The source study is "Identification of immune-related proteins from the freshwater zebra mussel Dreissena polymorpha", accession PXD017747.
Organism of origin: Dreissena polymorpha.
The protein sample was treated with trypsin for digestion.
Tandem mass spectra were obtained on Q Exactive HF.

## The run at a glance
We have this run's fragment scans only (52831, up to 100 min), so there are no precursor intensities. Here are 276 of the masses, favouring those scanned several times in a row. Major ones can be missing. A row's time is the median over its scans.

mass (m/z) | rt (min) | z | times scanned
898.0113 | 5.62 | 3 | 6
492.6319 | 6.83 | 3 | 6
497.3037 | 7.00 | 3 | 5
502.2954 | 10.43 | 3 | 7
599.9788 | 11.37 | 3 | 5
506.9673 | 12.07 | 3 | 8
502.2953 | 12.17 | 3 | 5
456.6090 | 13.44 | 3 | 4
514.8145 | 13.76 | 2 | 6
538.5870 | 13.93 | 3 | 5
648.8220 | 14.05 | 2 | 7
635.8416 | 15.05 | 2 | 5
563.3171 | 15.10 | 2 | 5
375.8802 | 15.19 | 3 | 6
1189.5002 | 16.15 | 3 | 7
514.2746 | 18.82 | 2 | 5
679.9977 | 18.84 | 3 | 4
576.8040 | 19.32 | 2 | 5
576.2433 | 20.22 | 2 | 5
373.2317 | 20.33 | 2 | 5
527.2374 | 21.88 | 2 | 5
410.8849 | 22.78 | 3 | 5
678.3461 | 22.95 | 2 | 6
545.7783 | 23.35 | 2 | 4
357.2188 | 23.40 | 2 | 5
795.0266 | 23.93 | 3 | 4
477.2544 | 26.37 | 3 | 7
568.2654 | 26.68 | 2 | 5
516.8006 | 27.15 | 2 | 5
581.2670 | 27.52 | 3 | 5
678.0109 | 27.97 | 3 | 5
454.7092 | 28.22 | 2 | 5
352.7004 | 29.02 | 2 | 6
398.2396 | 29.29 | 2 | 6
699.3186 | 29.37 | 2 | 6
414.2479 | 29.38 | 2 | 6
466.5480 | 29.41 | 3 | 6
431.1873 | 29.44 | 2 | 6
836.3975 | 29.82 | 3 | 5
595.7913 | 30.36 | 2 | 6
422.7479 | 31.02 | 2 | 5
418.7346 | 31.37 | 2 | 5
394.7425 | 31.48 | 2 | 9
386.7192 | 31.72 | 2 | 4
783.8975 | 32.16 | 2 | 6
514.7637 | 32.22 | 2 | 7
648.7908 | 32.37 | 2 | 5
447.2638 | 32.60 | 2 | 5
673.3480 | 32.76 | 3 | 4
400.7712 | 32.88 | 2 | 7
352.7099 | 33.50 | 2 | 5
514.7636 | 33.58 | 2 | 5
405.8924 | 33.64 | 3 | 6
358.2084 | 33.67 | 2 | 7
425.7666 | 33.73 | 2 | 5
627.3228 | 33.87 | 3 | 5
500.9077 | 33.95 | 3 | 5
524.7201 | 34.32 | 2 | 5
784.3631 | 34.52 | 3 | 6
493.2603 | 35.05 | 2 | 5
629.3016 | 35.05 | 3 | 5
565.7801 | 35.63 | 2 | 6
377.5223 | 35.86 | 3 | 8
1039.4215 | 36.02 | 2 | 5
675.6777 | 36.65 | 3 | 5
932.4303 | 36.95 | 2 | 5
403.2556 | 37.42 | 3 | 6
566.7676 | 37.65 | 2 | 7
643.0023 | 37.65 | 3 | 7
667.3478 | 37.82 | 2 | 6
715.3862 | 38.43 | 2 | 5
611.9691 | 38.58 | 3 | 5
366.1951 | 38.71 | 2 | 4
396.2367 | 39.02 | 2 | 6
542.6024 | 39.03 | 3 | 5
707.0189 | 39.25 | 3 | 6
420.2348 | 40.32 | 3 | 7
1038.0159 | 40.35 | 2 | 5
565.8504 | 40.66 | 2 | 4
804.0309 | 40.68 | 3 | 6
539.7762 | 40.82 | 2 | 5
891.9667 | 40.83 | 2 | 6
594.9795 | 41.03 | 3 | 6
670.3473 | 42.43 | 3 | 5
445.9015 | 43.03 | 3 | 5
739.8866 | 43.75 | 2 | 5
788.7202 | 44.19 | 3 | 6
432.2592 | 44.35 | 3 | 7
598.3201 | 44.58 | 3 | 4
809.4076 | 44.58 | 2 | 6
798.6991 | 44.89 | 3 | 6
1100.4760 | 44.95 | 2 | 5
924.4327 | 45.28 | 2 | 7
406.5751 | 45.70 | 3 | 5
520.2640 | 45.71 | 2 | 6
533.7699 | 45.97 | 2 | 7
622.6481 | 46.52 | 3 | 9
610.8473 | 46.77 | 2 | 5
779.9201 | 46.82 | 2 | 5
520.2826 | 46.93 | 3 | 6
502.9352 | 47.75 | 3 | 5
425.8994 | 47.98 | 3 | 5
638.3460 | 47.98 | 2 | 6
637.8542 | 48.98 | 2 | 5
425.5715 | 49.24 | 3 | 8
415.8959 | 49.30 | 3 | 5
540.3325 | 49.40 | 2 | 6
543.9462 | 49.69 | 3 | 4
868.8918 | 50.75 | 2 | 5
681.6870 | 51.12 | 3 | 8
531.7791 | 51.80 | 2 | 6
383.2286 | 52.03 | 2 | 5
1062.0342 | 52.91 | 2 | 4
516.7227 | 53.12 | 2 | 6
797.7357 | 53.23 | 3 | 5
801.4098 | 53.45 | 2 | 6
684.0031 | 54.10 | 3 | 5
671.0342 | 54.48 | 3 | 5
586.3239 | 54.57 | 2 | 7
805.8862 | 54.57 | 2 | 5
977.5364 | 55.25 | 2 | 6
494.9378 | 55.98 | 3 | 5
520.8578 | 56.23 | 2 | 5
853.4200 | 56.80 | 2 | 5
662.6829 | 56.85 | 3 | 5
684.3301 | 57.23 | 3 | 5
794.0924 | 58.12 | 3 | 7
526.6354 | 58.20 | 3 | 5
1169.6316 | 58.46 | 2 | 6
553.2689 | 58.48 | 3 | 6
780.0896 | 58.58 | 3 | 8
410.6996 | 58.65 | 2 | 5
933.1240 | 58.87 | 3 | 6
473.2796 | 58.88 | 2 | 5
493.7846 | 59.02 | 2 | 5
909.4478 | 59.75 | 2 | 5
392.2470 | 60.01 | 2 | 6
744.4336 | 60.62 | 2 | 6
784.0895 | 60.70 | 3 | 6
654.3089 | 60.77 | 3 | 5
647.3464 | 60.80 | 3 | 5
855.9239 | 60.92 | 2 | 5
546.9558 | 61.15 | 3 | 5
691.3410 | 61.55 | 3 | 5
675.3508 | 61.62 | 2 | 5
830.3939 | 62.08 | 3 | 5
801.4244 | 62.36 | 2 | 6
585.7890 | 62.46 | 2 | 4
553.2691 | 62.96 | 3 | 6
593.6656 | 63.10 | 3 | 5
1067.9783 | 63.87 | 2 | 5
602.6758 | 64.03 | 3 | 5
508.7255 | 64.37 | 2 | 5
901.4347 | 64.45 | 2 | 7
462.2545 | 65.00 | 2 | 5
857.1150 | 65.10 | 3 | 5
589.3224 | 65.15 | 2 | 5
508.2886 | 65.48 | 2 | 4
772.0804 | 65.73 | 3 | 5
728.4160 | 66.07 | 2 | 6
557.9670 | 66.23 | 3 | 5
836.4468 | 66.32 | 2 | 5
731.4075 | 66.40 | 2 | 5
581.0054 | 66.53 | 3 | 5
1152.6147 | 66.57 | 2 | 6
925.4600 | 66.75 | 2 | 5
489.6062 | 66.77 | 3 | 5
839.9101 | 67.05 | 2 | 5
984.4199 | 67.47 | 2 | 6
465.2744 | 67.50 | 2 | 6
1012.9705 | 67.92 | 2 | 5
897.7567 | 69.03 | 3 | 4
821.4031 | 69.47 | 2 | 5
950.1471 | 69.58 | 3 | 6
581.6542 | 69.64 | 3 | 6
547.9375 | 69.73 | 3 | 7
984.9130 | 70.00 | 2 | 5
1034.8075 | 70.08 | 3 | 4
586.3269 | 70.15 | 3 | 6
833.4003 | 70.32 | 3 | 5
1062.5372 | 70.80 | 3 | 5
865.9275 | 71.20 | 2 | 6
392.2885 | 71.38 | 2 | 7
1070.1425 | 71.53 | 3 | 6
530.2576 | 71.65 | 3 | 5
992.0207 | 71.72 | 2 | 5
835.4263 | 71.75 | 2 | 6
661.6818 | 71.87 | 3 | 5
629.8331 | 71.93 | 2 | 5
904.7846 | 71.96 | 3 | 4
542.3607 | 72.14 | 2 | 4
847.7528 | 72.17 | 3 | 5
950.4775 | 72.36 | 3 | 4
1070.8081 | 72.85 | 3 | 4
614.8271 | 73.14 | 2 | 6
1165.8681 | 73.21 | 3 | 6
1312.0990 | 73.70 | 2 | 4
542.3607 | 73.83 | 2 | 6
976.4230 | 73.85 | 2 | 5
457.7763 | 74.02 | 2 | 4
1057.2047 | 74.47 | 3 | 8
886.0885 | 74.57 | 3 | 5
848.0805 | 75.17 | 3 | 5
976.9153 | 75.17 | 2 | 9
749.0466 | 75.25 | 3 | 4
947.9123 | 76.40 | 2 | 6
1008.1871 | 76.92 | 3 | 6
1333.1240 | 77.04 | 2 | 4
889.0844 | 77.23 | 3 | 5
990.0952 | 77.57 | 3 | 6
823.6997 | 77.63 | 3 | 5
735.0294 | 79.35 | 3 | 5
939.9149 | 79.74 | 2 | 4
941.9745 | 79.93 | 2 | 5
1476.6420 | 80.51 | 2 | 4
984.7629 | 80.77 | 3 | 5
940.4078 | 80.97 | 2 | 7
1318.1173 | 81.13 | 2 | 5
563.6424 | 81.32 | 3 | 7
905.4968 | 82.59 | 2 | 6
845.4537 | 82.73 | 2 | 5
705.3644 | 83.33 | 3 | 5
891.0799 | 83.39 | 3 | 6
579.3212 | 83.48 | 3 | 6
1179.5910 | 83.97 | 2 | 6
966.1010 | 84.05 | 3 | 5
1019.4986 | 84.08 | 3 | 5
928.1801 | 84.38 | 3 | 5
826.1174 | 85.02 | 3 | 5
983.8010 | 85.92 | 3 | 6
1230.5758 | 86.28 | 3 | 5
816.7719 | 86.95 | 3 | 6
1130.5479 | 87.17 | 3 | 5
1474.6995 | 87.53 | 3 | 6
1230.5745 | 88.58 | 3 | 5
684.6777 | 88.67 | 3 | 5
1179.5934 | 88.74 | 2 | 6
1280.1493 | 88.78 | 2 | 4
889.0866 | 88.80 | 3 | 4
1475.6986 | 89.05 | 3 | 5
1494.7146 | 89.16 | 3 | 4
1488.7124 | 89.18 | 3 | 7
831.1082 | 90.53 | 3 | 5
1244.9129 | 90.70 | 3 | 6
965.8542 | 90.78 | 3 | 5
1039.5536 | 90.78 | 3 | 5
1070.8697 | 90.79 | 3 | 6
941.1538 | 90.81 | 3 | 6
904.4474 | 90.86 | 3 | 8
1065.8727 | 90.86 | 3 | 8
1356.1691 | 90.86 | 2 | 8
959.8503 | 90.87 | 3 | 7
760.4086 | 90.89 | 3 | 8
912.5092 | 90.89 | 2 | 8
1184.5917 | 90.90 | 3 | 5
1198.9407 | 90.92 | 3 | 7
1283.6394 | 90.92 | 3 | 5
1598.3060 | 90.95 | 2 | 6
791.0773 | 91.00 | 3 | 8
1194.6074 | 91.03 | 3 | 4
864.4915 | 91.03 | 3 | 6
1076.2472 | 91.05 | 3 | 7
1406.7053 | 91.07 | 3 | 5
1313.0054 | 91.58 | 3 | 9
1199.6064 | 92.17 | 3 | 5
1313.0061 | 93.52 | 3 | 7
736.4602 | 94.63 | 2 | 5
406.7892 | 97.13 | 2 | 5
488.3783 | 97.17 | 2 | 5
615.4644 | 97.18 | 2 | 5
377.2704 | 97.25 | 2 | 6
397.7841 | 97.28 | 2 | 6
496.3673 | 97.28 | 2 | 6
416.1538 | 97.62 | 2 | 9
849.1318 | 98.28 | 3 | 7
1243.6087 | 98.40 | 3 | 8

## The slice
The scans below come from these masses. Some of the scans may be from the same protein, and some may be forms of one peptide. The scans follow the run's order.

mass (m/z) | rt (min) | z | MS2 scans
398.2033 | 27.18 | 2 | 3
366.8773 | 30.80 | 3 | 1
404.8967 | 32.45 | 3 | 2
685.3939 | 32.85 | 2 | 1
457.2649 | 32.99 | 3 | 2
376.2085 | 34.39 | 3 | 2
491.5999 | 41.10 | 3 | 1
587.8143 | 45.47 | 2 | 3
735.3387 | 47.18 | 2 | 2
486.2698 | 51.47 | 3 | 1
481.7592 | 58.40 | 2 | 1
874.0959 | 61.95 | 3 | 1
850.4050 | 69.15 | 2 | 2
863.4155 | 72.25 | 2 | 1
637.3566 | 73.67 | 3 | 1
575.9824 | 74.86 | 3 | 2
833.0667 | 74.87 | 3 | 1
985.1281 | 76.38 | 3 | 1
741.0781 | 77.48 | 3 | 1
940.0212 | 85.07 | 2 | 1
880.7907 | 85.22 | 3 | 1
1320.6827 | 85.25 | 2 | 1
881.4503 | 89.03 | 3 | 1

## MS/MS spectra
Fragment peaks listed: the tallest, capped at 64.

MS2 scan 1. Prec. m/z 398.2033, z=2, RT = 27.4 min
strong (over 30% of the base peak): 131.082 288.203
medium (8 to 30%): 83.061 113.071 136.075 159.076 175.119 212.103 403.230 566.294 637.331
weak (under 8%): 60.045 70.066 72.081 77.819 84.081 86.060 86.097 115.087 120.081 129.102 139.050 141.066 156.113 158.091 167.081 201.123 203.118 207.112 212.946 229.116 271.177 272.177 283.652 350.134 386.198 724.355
Top candidate: ASAYDIR (very strong, 99%)
From: VWFA domain-containing protein (DPMN_143807, A0A9D4JKC9)
Fragment assignments: 60.045 Imm-S, 86.097 Imm-L/I, 131.082 a2, 136.075 Imm-Y, 141.066 b2-H2O, 158.091 y1-NH3, 159.076 b2, 175.119 y1, 201.123 internal-DI-CO, 212.103 b3-H2O, 229.116 internal-DI, 271.177 y2-NH3, 283.652 y4++, 288.203 y2, 350.134 internal-AYD, 403.230 y3, 566.294 y4, 637.331 y5, 724.355 y6

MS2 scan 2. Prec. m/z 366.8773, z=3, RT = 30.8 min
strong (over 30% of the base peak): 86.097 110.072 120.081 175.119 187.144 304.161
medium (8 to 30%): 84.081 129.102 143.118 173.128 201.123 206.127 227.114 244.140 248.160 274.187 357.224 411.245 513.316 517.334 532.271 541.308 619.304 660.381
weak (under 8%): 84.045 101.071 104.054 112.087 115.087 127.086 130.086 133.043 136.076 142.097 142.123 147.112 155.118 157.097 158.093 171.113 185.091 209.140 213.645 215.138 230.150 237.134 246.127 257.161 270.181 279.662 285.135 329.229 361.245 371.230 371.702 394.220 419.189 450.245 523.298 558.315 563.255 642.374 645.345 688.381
Top candidate: SRLPSFHVR (very strong, 99%)
From: a variant or close relative of SAM-dependent MTase RsmB/NOP-type domain-containing protein (DPMN_169396, A0A9D4IC68)
Fragment assignments: 86.097 Imm-L/I, 110.072 Imm-H, 112.087 Imm-R-NH3, 120.081 Imm-F, 157.097 internal-PS-CO, 158.093 y1-NH3, 175.119 y1, 185.091 internal-PS, 206.127 y3++, 209.140 internal-HV-CO, 227.114 b2-NH3, 237.134 internal-HV, 244.140 b2, 257.161 y2-NH3, 274.187 y2, 279.662 y4++, 285.135 internal-FH, 329.229 a3, 357.224 b3, 371.702 y6++, 394.220 y3-NH3, 411.245 y3, 513.316 a5, 523.298 b5-H2O, 541.308 b5, 558.315 y4, 645.345 y5, 660.381 a6, 688.381 b6

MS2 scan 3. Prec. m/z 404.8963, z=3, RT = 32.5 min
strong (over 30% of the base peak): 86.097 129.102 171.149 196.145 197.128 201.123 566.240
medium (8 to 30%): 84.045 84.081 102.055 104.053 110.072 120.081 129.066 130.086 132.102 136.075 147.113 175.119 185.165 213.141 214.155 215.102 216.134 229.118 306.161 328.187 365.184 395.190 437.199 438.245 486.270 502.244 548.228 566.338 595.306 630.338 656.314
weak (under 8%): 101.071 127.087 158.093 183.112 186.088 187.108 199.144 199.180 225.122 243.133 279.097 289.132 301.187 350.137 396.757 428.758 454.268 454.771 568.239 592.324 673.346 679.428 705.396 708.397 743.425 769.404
Top candidate: not identified

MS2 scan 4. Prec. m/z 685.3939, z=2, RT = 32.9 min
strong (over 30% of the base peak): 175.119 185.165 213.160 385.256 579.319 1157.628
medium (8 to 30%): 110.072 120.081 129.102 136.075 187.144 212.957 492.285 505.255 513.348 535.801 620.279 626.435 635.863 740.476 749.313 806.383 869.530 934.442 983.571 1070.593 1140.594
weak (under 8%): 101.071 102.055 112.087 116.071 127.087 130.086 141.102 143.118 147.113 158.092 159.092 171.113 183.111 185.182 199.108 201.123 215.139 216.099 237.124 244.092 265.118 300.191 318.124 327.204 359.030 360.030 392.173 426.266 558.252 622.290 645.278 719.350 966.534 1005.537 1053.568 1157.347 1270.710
Top candidate: VLSSNENLKPLR (very strong, 99%)
From: SAM-dependent MTase RsmB/NOP-type domain-containing protein (DPMN_169396, A0A9D4IC68)
Fragment assignments: 102.055 Imm-E, 112.087 Imm-R-NH3, 158.092 y1-NH3, 175.119 y1, 183.111 internal-LS-H2O, 185.165 a2, 201.123 internal-LS, 213.160 b2, 216.099 internal-NE-CO, 244.092 internal-NE, 300.191 b3, 385.256 y3, 492.285 y8++, 513.348 y4, 535.801 y9++, 579.319 y10++, 626.435 y5, 635.863 y11++, 740.476 y6, 869.530 y7, 966.534 y8-NH3, 983.571 y8, 1053.568 y9-NH3, 1070.593 y9, 1140.594 y10-NH3, 1157.628 y10, 1270.710 y11

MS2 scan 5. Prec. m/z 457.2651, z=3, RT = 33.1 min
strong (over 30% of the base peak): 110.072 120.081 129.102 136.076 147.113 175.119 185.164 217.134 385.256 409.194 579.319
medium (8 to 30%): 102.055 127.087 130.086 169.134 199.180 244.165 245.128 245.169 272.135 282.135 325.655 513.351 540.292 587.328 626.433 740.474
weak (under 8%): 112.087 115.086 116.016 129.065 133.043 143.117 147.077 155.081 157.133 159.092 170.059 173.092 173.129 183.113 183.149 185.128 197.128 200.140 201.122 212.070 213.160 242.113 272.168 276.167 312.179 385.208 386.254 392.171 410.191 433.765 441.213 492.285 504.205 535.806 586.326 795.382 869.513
The same neutral mass as scan 4, at another charge and at about the same time. The peaks in common include that scan's y3, y4, y5, y6, y7, y8++, y9++ and y10++.
Top candidate: VLSSNENLKPLR (very strong, 99%)
From: SAM-dependent MTase RsmB/NOP-type domain-containing protein (DPMN_169396, A0A9D4IC68)
Fragment assignments: 102.055 Imm-E, 112.087 Imm-R-NH3, 175.119 y1, 185.164 a2, 213.160 b2, 385.256 y3, 492.285 y8++, 513.351 y4, 535.806 y9++, 579.319 y10++, 626.433 y5, 740.474 y6, 869.513 y7

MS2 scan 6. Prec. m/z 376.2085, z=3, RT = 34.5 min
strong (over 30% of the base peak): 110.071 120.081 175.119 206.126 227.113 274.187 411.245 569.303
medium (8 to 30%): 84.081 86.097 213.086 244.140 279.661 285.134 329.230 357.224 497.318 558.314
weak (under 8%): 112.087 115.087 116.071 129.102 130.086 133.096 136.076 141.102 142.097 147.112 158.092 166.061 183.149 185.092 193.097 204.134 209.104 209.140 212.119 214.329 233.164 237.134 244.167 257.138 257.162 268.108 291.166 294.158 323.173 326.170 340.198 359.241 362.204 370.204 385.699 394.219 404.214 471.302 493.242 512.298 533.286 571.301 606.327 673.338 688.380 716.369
Top candidate: SRLPDFHVR (very strong, 99%)
From: SAM-dependent MTase RsmB/NOP-type domain-containing protein (DPMN_169396, A0A9D4IC68)
Fragment assignments: 86.097 Imm-L/I, 110.071 Imm-H, 112.087 Imm-R-NH3, 120.081 Imm-F, 158.092 y1-NH3, 175.119 y1, 185.092 internal-PD-CO, 206.126 y3++, 209.140 internal-HV-CO, 213.086 internal-PD, 227.113 b2-NH3, 237.134 internal-HV, 244.140 b2, 257.138 internal-FH-CO, 257.162 y2-NH3, 274.187 y2, 279.661 y4++, 285.134 internal-FH, 326.170 internal-LPD, 329.230 a3, 340.198 b3-NH3, 357.224 b3, 370.204 precursor-H2O+++, 385.699 y6++, 394.219 y3-NH3, 411.245 y3, 558.314 y4, 569.303 b5, 673.338 y5, 688.380 a6, 716.369 b6
Further peaks fit a co-eluting peptide: FLMASGK (2+, m/z 377.20): 147.112 y1, 204.134 y2, 291.166 y3, 362.204 y4, 493.242 y5, 606.327 y6

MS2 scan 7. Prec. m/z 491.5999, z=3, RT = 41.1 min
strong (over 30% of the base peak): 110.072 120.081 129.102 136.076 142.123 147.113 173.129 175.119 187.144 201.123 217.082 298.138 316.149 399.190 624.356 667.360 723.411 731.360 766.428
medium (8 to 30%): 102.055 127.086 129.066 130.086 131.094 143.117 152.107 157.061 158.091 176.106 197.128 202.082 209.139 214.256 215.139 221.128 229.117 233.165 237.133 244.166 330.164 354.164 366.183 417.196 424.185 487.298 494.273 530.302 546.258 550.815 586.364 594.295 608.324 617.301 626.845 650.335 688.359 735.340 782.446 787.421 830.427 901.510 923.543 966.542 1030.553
Top candidate: ITDLSIVHM(+15.99)K(+43.01)TR (strong, 90%)
From: VWFA domain-containing protein (DPMN_143807, A0A9D4JKC9)
Fragment assignments: 110.072 Imm-H, 158.091 y1-NH3, 175.119 y1, 187.144 a2, 197.128 b2-H2O, 215.139 b2, 298.138 internal-DLS-H2O, 316.149 internal-DLS, 330.164 b3, 366.183 y5++, 417.196 internal-TDLS, 530.302 y4-CH4SO, 594.295 y4, 667.360 y5-CH4SO, 731.360 y5, 766.428 y6-CH4SO, 830.427 y6, 966.542 y8-CH4SO, 1030.553 y8

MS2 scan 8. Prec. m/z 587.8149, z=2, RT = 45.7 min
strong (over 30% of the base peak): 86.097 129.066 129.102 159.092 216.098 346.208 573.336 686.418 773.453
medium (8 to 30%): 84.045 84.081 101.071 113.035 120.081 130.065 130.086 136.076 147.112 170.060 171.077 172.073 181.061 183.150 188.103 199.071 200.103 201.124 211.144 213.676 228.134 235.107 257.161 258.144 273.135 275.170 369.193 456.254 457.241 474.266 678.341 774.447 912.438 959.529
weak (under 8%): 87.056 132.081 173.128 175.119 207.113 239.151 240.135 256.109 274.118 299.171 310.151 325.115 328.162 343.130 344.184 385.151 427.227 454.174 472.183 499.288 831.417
Top candidate: TNWSIVQAQK (very strong, 99%)
From: SAM-dependent MTase RsmB/NOP-type domain-containing protein (DPMN_169396, A0A9D4IC68)
Fragment assignments: 84.045 Imm-Q-NH3, 84.081 Imm-K-NH3, 86.097 Imm-L/I, 87.056 Imm-N, 101.071 Imm-Q, 129.102 y1-H2O, 130.086 y1-NH3, 147.112 y1, 159.092 Imm-W, 173.128 internal-SI-CO, 188.103 a2, 199.071 b2-NH3, 200.103 internal-QA, 201.124 internal-SI, 216.098 b2, 228.134 internal-VQ, 256.109 internal-WS-H2O, 257.161 y2-H2O, 258.144 y2-NH3, 274.118 internal-WS, 275.170 y2, 299.171 internal-VQA, 328.162 internal-QAQ, 346.208 y3, 385.151 b3-NH3, 427.227 internal-VQAQ, 456.254 y4-H2O, 457.241 y4-NH3, 472.183 b4-NH3, 474.266 y4, 573.336 y5, 686.418 y6, 773.453 y7, 959.529 y8

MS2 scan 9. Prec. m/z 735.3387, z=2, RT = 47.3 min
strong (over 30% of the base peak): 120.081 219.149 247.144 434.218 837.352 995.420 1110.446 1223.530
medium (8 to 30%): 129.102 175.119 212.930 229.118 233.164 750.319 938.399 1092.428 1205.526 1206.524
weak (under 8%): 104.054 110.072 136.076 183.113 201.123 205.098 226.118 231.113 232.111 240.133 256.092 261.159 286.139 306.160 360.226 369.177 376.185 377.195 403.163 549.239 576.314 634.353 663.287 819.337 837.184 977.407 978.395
Top candidate: VFLDGTSSNDGAMR (very strong, 99%)
From: SAM-dependent MTase RsmB/NOP-type domain-containing protein (DPMN_169396, A0A9D4IC68)
Fragment assignments: 104.054 Imm-M, 120.081 Imm-F, 175.119 y1, 201.123 internal-LD-CO, 219.149 a2, 229.118 internal-LD, 233.164 internal-FL-CO, 247.144 b2, 261.159 internal-FL, 286.139 internal-LDG, 306.160 y2, 360.226 b3, 376.185 internal-FLD, 377.195 y3, 434.218 y4, 549.239 y5, 663.287 y6, 750.319 y7, 819.337 y8-H2O, 837.352 y8, 938.399 y9, 977.407 y10-H2O, 978.395 y10-NH3, 995.420 y10, 1092.428 y11-H2O, 1110.446 y11, 1205.526 y12-H2O, 1206.524 y12-H2O M+1, 1223.530 y12

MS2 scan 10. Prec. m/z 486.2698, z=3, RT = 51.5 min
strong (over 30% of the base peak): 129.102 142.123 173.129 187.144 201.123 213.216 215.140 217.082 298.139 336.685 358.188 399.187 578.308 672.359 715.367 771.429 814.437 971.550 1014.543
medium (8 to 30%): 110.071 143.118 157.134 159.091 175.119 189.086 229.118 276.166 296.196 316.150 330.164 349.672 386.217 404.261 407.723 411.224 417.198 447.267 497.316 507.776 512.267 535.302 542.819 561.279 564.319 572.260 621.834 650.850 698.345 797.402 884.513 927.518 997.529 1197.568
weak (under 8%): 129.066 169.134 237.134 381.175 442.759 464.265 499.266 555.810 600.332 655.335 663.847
Compared with scan 7, the neutral mass is about 15.99 Da lighter. The peaks in common include that scan's b2, b3 and y1. Shifted by that mass, divided by the ion's charge: that scan's y4 to 578.308, y5 to 715.367, y5++ to 358.188, y6 to 814.437, y8 to 1014.543.
Top candidate: ITDLSIVHMK(+43.01)TR (strong, 85%); alternatively something else (very weak, 15%)
From: VWFA domain-containing protein (DPMN_143807, A0A9D4JKC9)
Fragment assignments: 110.071 Imm-H, 173.129 internal-LS-CO, 175.119 y1, 187.144 a2, 189.086 internal-TD-CO, 201.123 internal-LS, 215.140 b2, 217.082 internal-TD, 229.118 internal-DL, 237.134 internal-VH, 276.166 y2, 298.139 internal-DLS-H2O, 316.150 internal-DLS, 330.164 b3, 349.672 y5-NH3++, 358.188 y5++, 407.723 y6++, 417.198 internal-TDLS, 447.267 y3, 464.265 y7++, 499.266 y8-NH3++, 507.776 y8++, 512.267 b5-H2O, 555.810 y9-NH3++, 561.279 y4-NH3, 564.319 y9++, 578.308 y4, 621.834 y10++, 663.847 y11-NH3++, 672.359 y11++, 698.345 y5-NH3, 715.367 y5, 797.402 y6-NH3, 814.437 y6, 927.518 y7, 997.529 y8-NH3, 1014.543 y8

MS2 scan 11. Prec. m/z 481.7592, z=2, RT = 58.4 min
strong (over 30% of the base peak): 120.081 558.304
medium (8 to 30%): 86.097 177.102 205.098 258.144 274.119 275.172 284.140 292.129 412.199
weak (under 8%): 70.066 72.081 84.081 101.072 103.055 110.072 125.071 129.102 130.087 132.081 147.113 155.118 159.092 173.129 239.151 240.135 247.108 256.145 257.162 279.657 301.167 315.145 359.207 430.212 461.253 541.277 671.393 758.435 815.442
Top candidate: FGSLPWQK (very strong, 99%)
From: SAM-dependent MTase RsmB/NOP-type domain-containing protein (DPMN_169396, A0A9D4IC68)
Fragment assignments: 70.066 Imm-P, 84.081 Imm-K-NH3, 86.097 Imm-L/I, 101.072 Imm-Q, 120.081 Imm-F, 129.102 y1-H2O, 130.087 y1-NH3, 147.113 y1, 159.092 Imm-W, 177.102 a2, 205.098 b2, 256.145 internal-PW-CO, 257.162 y2-H2O, 258.144 y2-NH3, 274.119 b3-H2O, 275.172 y2, 279.657 y4++, 284.140 internal-PW, 292.129 b3, 315.145 internal-WQ, 412.199 internal-PWQ, 461.253 y3, 541.277 y4-NH3, 558.304 y4, 671.393 y5, 815.442 y7

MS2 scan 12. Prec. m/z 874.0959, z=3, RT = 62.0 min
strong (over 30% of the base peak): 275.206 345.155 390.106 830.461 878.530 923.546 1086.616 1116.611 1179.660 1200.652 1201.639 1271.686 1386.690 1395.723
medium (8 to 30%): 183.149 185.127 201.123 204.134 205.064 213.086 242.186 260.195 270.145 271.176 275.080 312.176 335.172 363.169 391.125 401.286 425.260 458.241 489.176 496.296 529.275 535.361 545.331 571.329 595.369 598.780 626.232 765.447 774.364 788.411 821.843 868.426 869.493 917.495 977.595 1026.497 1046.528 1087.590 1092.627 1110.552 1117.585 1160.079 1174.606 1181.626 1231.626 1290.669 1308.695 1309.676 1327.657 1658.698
Top candidate: C(+57.02)NDVHDGKGGALSESDVLTEFLKK picked at isotope +1 (very strong, 99%)
From: SAM-dependent MTase RsmB/NOP-type domain-containing protein (DPMN_169396, A0A9D4IC68)
Fragment assignments: 275.080 b2, 275.206 y2, 390.106 b3, 391.125 b7-NH3++, 489.176 b4, 535.361 y4, 626.232 b5, 765.447 y6, 821.843 b16++, 878.530 y7, 977.595 y8, 1092.627 y9, 1179.660 y10, 1308.695 y11, 1395.723 y12

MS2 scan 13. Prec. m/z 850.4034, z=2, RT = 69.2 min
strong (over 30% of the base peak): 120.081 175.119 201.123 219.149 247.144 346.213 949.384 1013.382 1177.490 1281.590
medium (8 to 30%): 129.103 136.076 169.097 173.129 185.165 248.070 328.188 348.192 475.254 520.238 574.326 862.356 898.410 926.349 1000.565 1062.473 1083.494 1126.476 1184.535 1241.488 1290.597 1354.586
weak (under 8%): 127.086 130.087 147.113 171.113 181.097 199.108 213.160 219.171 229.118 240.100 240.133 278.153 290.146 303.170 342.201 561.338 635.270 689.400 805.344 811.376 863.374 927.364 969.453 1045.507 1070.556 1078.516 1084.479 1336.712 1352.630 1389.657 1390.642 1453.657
Top candidate: SLFAPTNASMYNLDR (strong, 90%)
From: a variant or close relative of SAM-dependent MTase RsmB/NOP-type domain-containing protein (DPMN_169396, A0A9D4IC68)
Fragment assignments: 120.081 Imm-F, 136.076 Imm-Y, 173.129 a2, 175.119 y1, 201.123 b2, 290.146 y2, 348.192 b3, 811.376 y6, 898.410 y7, 969.453 y8, 1083.494 y9, 1184.535 y10, 1281.590 y11, 1352.630 y12

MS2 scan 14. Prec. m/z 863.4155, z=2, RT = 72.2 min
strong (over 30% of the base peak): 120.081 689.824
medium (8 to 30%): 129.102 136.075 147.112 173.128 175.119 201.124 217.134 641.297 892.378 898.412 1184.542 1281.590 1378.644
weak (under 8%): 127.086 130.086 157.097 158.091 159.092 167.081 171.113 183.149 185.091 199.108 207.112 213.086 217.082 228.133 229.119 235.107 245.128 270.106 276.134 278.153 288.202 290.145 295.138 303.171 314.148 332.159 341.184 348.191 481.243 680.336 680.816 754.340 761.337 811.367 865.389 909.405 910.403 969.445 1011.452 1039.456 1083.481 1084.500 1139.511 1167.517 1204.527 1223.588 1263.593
Top candidate: SLFPPTNASMYNLDR (very strong, 99%)
From: SAM-dependent MTase RsmB/NOP-type domain-containing protein (DPMN_169396, A0A9D4IC68)
Fragment assignments: 120.081 Imm-F, 136.075 Imm-Y, 158.091 y1-NH3, 171.113 internal-PT-CO, 173.128 a2, 175.119 y1, 199.108 internal-PT, 201.124 b2, 217.134 internal-FP-CO, 228.133 internal-NL, 229.119 internal-LD, 245.128 internal-FP, 290.145 y2, 348.191 b3, 481.243 internal-PPTNA, 641.297 y11++, 680.336 y5, 680.816 y12-H2O++, 689.824 y12++, 811.367 y6, 898.412 y7, 969.445 y8, 1083.481 y9, 1167.517 y10-NH3, 1184.542 y10, 1263.593 y11-H2O, 1281.590 y11, 1378.644 y12

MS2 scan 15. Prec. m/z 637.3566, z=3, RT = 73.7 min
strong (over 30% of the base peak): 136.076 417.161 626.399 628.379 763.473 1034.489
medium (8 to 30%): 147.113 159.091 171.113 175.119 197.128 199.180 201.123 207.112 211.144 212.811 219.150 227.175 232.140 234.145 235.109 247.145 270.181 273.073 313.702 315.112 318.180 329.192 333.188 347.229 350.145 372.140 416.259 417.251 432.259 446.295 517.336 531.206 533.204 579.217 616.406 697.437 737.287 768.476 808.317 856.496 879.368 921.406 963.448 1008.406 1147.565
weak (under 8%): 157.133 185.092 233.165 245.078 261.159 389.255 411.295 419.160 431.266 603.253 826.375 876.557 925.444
Top candidate: ILPHDNDTGALFVAVISK (strong, 90%)
From: a variant or close relative of SAM-dependent MTase RsmB/NOP-type domain-containing protein (DPMN_169396, A0A9D4IC68)
Fragment assignments: 147.113 y1, 199.180 a2, 227.175 b2, 234.145 y2, 270.181 internal-VAV, 318.180 internal-FVA, 347.229 y3, 350.145 internal-PHD, 417.251 internal-FVAV, 431.266 internal-ALFV, 446.295 y4, 517.336 y5, 579.217 internal-PHDND, 616.406 y6, 763.473 y7, 876.557 y8, 963.448 b9, 1034.489 b10, 1147.565 b11

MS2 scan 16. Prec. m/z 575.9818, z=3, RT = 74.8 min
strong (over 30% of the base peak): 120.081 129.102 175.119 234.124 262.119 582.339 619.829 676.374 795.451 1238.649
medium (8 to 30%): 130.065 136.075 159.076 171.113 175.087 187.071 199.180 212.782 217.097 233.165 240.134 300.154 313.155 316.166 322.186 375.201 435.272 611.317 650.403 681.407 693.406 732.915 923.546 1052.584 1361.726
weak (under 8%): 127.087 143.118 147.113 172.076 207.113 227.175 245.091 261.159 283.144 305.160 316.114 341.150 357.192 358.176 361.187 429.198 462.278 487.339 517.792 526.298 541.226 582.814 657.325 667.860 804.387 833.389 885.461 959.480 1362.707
Top candidate: NFIIGEEKNVFLFR (very strong, 99%)
From: SAM-dependent MTase RsmB/NOP-type domain-containing protein (DPMN_169396, A0A9D4IC68)
Fragment assignments: 120.081 Imm-F, 143.118 internal-IG-CO, 159.076 internal-GE-CO, 171.113 internal-IG, 175.119 y1, 187.071 internal-GE, 199.180 internal-II-CO, 227.175 internal-II, 233.165 internal-FI-CO, 234.124 a2, 245.091 b2-NH3, 261.159 internal-FI, 262.119 b2, 300.154 internal-IGE, 305.160 y2-NH3, 316.114 internal-GEE, 322.186 y2, 357.192 b3-H2O, 358.176 b3-NH3, 361.187 internal-NVF, 375.201 b3, 429.198 internal-IGEE, 435.272 y3, 462.278 y7++, 517.792 y8-H2O++, 582.339 y4, 611.317 y10-NH3++, 619.829 y10++, 657.325 b6-NH3, 667.860 y11-NH3++, 676.374 y11++, 681.407 y5, 732.915 y12++, 795.451 y6, 923.546 y7, 1052.584 y8, 1238.649 y10

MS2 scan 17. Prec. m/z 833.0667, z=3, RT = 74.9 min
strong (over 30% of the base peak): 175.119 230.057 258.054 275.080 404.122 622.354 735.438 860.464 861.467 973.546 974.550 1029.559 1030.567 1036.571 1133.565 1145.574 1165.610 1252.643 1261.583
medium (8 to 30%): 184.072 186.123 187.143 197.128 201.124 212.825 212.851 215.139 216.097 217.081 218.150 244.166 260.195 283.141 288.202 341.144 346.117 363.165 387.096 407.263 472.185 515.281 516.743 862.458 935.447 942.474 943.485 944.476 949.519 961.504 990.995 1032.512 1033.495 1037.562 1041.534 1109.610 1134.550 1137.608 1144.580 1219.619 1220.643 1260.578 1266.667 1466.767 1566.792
Top candidate: C(+57.02)NEINDGKGGSLSESDVLSQFLK (very strong, 99%)
From: a variant or close relative of SAM-dependent MTase RsmB/NOP-type domain-containing protein (DPMN_169396, A0A9D4IC68)
Fragment assignments: 258.054 b2-NH3, 260.195 y2, 275.080 b2, 363.165 internal-SQF, 387.096 b3-NH3, 404.122 b3, 407.263 y3, 622.354 y5, 735.438 y6, 949.519 y8, 990.995 y19++, 1036.571 y9, 1165.610 y10, 1252.643 y11, 1566.792 y15

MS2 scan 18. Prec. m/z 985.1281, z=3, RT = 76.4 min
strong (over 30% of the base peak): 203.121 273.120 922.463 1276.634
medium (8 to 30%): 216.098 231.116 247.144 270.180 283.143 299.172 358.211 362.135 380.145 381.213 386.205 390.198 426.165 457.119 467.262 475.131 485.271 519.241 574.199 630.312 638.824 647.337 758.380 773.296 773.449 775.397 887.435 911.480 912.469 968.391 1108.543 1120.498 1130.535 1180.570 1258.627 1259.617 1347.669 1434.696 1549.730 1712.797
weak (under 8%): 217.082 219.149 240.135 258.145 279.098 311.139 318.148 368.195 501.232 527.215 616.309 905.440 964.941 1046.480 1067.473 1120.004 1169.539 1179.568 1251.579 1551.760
Top candidate: VMSQGLVFYDTYDSAPAWFQKENEK (very strong, 99%)
From: SAM-dependent MTase RsmB/NOP-type domain-containing protein (DPMN_169396, A0A9D4IC68)
Fragment assignments: 203.121 a2, 216.098 internal-SQ, 217.082 internal-DT, 219.149 internal-VF-CO, 231.116 b2, 240.135 internal-APA, 247.144 internal-VF, 258.145 y2-H2O, 270.180 internal-GLV, 273.120 internal-SQG, 279.098 internal-YD, 283.143 internal-FY-CO, 299.172 internal-QGL, 311.139 internal-FY, 318.148 b3, 362.135 internal-YDT-H2O, 368.195 internal-QKE-H2O, 380.145 internal-YDT, 386.205 internal-QKE, 390.198 y3, 426.165 internal-FYD, 501.232 y4-H2O, 519.241 y4, 527.215 internal-FYDT, 616.309 b6, 630.312 y5-NH3, 638.824 y10++, 647.337 y5, 775.397 y6, 905.440 y7-NH3, 922.463 y7, 964.941 y16++, 1108.543 y8, 1120.004 y18++, 1120.498 y18++ M+1, 1169.539 y19++, 1258.627 y10-H2O, 1259.617 y10-NH3, 1276.634 y10, 1347.669 y11, 1434.696 y12, 1549.730 y13, 1712.797 y14

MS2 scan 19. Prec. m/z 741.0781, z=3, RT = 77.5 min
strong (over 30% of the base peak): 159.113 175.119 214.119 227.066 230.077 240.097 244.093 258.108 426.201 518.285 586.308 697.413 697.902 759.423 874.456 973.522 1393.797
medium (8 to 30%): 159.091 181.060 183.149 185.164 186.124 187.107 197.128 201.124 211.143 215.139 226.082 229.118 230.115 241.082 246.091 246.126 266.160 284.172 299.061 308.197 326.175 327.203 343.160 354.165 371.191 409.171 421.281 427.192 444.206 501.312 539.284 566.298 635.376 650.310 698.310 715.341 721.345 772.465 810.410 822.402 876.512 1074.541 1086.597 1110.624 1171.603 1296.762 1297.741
Top candidate: QEIVNMIPPLLVDIQPHHK (very strong, 99%)
From: SAM-dependent MTase RsmB/NOP-type domain-containing protein (DPMN_169396, A0A9D4IC68)
Fragment assignments: 230.115 a2, 240.097 b2-H2O, 241.082 b2-NH3, 258.108 b2, 266.160 y2-H2O, 284.172 y2, 308.197 internal-IPP, 327.203 internal-IVN, 354.165 b3-NH3, 371.191 b3, 421.281 internal-IPPL, 518.285 y4, 566.298 b5-H2O, 635.376 internal-PPLLVD, 697.413 y12++, 698.310 b6-NH3, 715.341 b6, 759.423 y6, 810.410 b7-H2O, 874.456 y7, 973.522 y8, 1086.597 y9, 1296.762 y11, 1393.797 y12

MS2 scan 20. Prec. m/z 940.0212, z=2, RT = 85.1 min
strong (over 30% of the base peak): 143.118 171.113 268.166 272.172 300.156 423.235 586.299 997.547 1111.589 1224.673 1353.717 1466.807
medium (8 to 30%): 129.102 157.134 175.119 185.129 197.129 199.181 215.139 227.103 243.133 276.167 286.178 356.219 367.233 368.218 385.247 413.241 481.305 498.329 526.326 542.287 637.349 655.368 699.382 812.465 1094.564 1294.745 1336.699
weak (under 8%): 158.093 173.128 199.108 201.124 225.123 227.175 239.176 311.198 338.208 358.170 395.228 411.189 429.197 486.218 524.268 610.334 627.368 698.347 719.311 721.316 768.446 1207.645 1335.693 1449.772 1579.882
Top candidate: not identified

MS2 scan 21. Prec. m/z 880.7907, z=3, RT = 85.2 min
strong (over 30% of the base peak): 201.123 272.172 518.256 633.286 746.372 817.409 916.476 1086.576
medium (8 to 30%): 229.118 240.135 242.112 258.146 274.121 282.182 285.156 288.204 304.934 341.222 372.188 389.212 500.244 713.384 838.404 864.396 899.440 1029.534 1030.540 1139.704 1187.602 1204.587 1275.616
Top candidate: ISVNAVESYTGTAFLGIVAIDENQK picked at isotope +1 (strong, 90%)
From: VWFA domain-containing protein (DPMN_143807, A0A9D4JKC9)
Fragment assignments: 201.123 b2, 229.118 internal-VE, 258.146 y2-NH3, 282.182 b3-H2O, 285.156 internal-VNA, 341.222 internal-GIVA, 372.188 y3-NH3, 389.212 y3, 500.244 y4-H2O, 518.256 y4, 633.286 y5, 713.384 b7, 746.372 y6, 817.409 y7, 899.440 y8-NH3, 916.476 y8, 1086.576 y10, 1204.587 b12-H2O, 1275.616 b13-H2O

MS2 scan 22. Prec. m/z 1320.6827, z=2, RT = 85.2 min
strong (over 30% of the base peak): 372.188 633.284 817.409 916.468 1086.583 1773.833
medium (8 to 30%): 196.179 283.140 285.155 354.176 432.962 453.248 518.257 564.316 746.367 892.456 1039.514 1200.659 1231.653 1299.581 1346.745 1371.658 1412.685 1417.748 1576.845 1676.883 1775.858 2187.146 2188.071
Top candidate: ISVNAVESYTGTAFLGIVAIDENQK picked at isotope +1 (strong, 85%); alternatively something else (very weak, 15%)
From: VWFA domain-containing protein (DPMN_143807, A0A9D4JKC9)
Fragment assignments: 285.155 internal-VNA, 372.188 y3-NH3, 518.257 y4, 633.284 y5, 746.367 y6, 817.409 y7, 916.468 y8, 1086.583 y10, 1346.745 y12, 1417.748 y13, 1676.883 y16

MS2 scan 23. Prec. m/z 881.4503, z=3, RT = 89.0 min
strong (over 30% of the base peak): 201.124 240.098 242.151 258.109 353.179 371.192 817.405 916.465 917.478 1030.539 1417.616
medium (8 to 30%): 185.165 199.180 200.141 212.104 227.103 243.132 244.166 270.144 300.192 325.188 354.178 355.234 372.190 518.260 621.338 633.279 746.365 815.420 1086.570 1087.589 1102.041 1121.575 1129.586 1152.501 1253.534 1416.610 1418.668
Top candidate: ISVN(+0.98)AVESYTGTAFLGIVAIDENQK picked at isotope +2 (strong, 85%); alternatively ISVNAVESYTGTAFLGIVAIDENQK picked at isotope +3 (very weak, 5%)
From: VWFA domain-containing protein (DPMN_143807, A0A9D4JKC9)
Fragment assignments, assuming the first: 201.124 b2, 300.192 b3, 372.190 y3-NH3, 518.260 y4, 633.279 y5, 746.365 y6, 817.405 y7, 916.465 y8, 1086.570 y10

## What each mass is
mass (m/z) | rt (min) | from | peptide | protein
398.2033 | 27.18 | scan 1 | ASAYDIR | VWFA domain-containing protein (A0A9D4JKC9)
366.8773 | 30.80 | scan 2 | SRLPSFHVR | a variant or close relative of SAM-dependent MTase RsmB/NOP-type domain-containing protein (A0A9D4IC68)
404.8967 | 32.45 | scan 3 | unlabelled | -
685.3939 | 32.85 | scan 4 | VLSSNENLKPLR | SAM-dependent MTase RsmB/NOP-type domain-containing protein (A0A9D4IC68)
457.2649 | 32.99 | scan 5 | VLSSNENLKPLR | SAM-dependent MTase RsmB/NOP-type domain-containing protein (A0A9D4IC68)
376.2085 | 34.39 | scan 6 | SRLPDFHVR | SAM-dependent MTase RsmB/NOP-type domain-containing protein (A0A9D4IC68)
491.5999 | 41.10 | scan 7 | ITDLSIVHM(+15.99)K(+43.01)TR | VWFA domain-containing protein (A0A9D4JKC9)
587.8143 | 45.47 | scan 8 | TNWSIVQAQK | SAM-dependent MTase RsmB/NOP-type domain-containing protein (A0A9D4IC68)
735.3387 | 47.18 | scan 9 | VFLDGTSSNDGAMR | SAM-dependent MTase RsmB/NOP-type domain-containing protein (A0A9D4IC68)
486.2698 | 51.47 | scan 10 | ITDLSIVHMK(+43.01)TR | VWFA domain-containing protein (A0A9D4JKC9)
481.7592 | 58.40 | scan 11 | FGSLPWQK | SAM-dependent MTase RsmB/NOP-type domain-containing protein (A0A9D4IC68)
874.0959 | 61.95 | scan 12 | C(+57.02)NDVHDGKGGALSESDVLTEFLKK picked at isotope +1 | SAM-dependent MTase RsmB/NOP-type domain-containing protein (A0A9D4IC68)
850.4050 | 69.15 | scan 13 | SLFAPTNASMYNLDR | a variant or close relative of SAM-dependent MTase RsmB/NOP-type domain-containing protein (A0A9D4IC68)
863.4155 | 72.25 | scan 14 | SLFPPTNASMYNLDR | SAM-dependent MTase RsmB/NOP-type domain-containing protein (A0A9D4IC68)
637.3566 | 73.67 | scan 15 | ILPHDNDTGALFVAVISK | a variant or close relative of SAM-dependent MTase RsmB/NOP-type domain-containing protein (A0A9D4IC68)
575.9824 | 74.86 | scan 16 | NFIIGEEKNVFLFR | SAM-dependent MTase RsmB/NOP-type domain-containing protein (A0A9D4IC68)
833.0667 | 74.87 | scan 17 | C(+57.02)NEINDGKGGSLSESDVLSQFLK | a variant or close relative of SAM-dependent MTase RsmB/NOP-type domain-containing protein (A0A9D4IC68)
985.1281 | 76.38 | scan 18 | VMSQGLVFYDTYDSAPAWFQKENEK | SAM-dependent MTase RsmB/NOP-type domain-containing protein (A0A9D4IC68)
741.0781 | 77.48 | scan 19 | QEIVNMIPPLLVDIQPHHK | SAM-dependent MTase RsmB/NOP-type domain-containing protein (A0A9D4IC68)
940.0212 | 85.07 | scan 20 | unlabelled | -
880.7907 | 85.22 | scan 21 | ISVNAVESYTGTAFLGIVAIDENQK picked at isotope +1 | VWFA domain-containing protein (A0A9D4JKC9)
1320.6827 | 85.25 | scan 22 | ISVNAVESYTGTAFLGIVAIDENQK picked at isotope +1 | VWFA domain-containing protein (A0A9D4JKC9)
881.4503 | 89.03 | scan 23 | ISVN(+0.98)AVESYTGTAFLGIVAIDENQK picked at isotope +2 | VWFA domain-containing protein (A0A9D4JKC9)

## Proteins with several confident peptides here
- Scans 1, 7, 10, 21, 22 and 23: 3 peptides of VWFA domain-containing protein (DPMN_143807, A0A9D4JKC9). These scans cover residues 735-746, 772-778 and 816-840 of its 908 residues.
- Scans 2, 4, 5, 6, 8, 9, 11, 12, 13, 14, 15, 16, 17, 18 and 19: 14 peptides of SAM-dependent MTase RsmB/NOP-type domain-containing protein (DPMN_169396, A0A9D4IC68) or of its close relatives.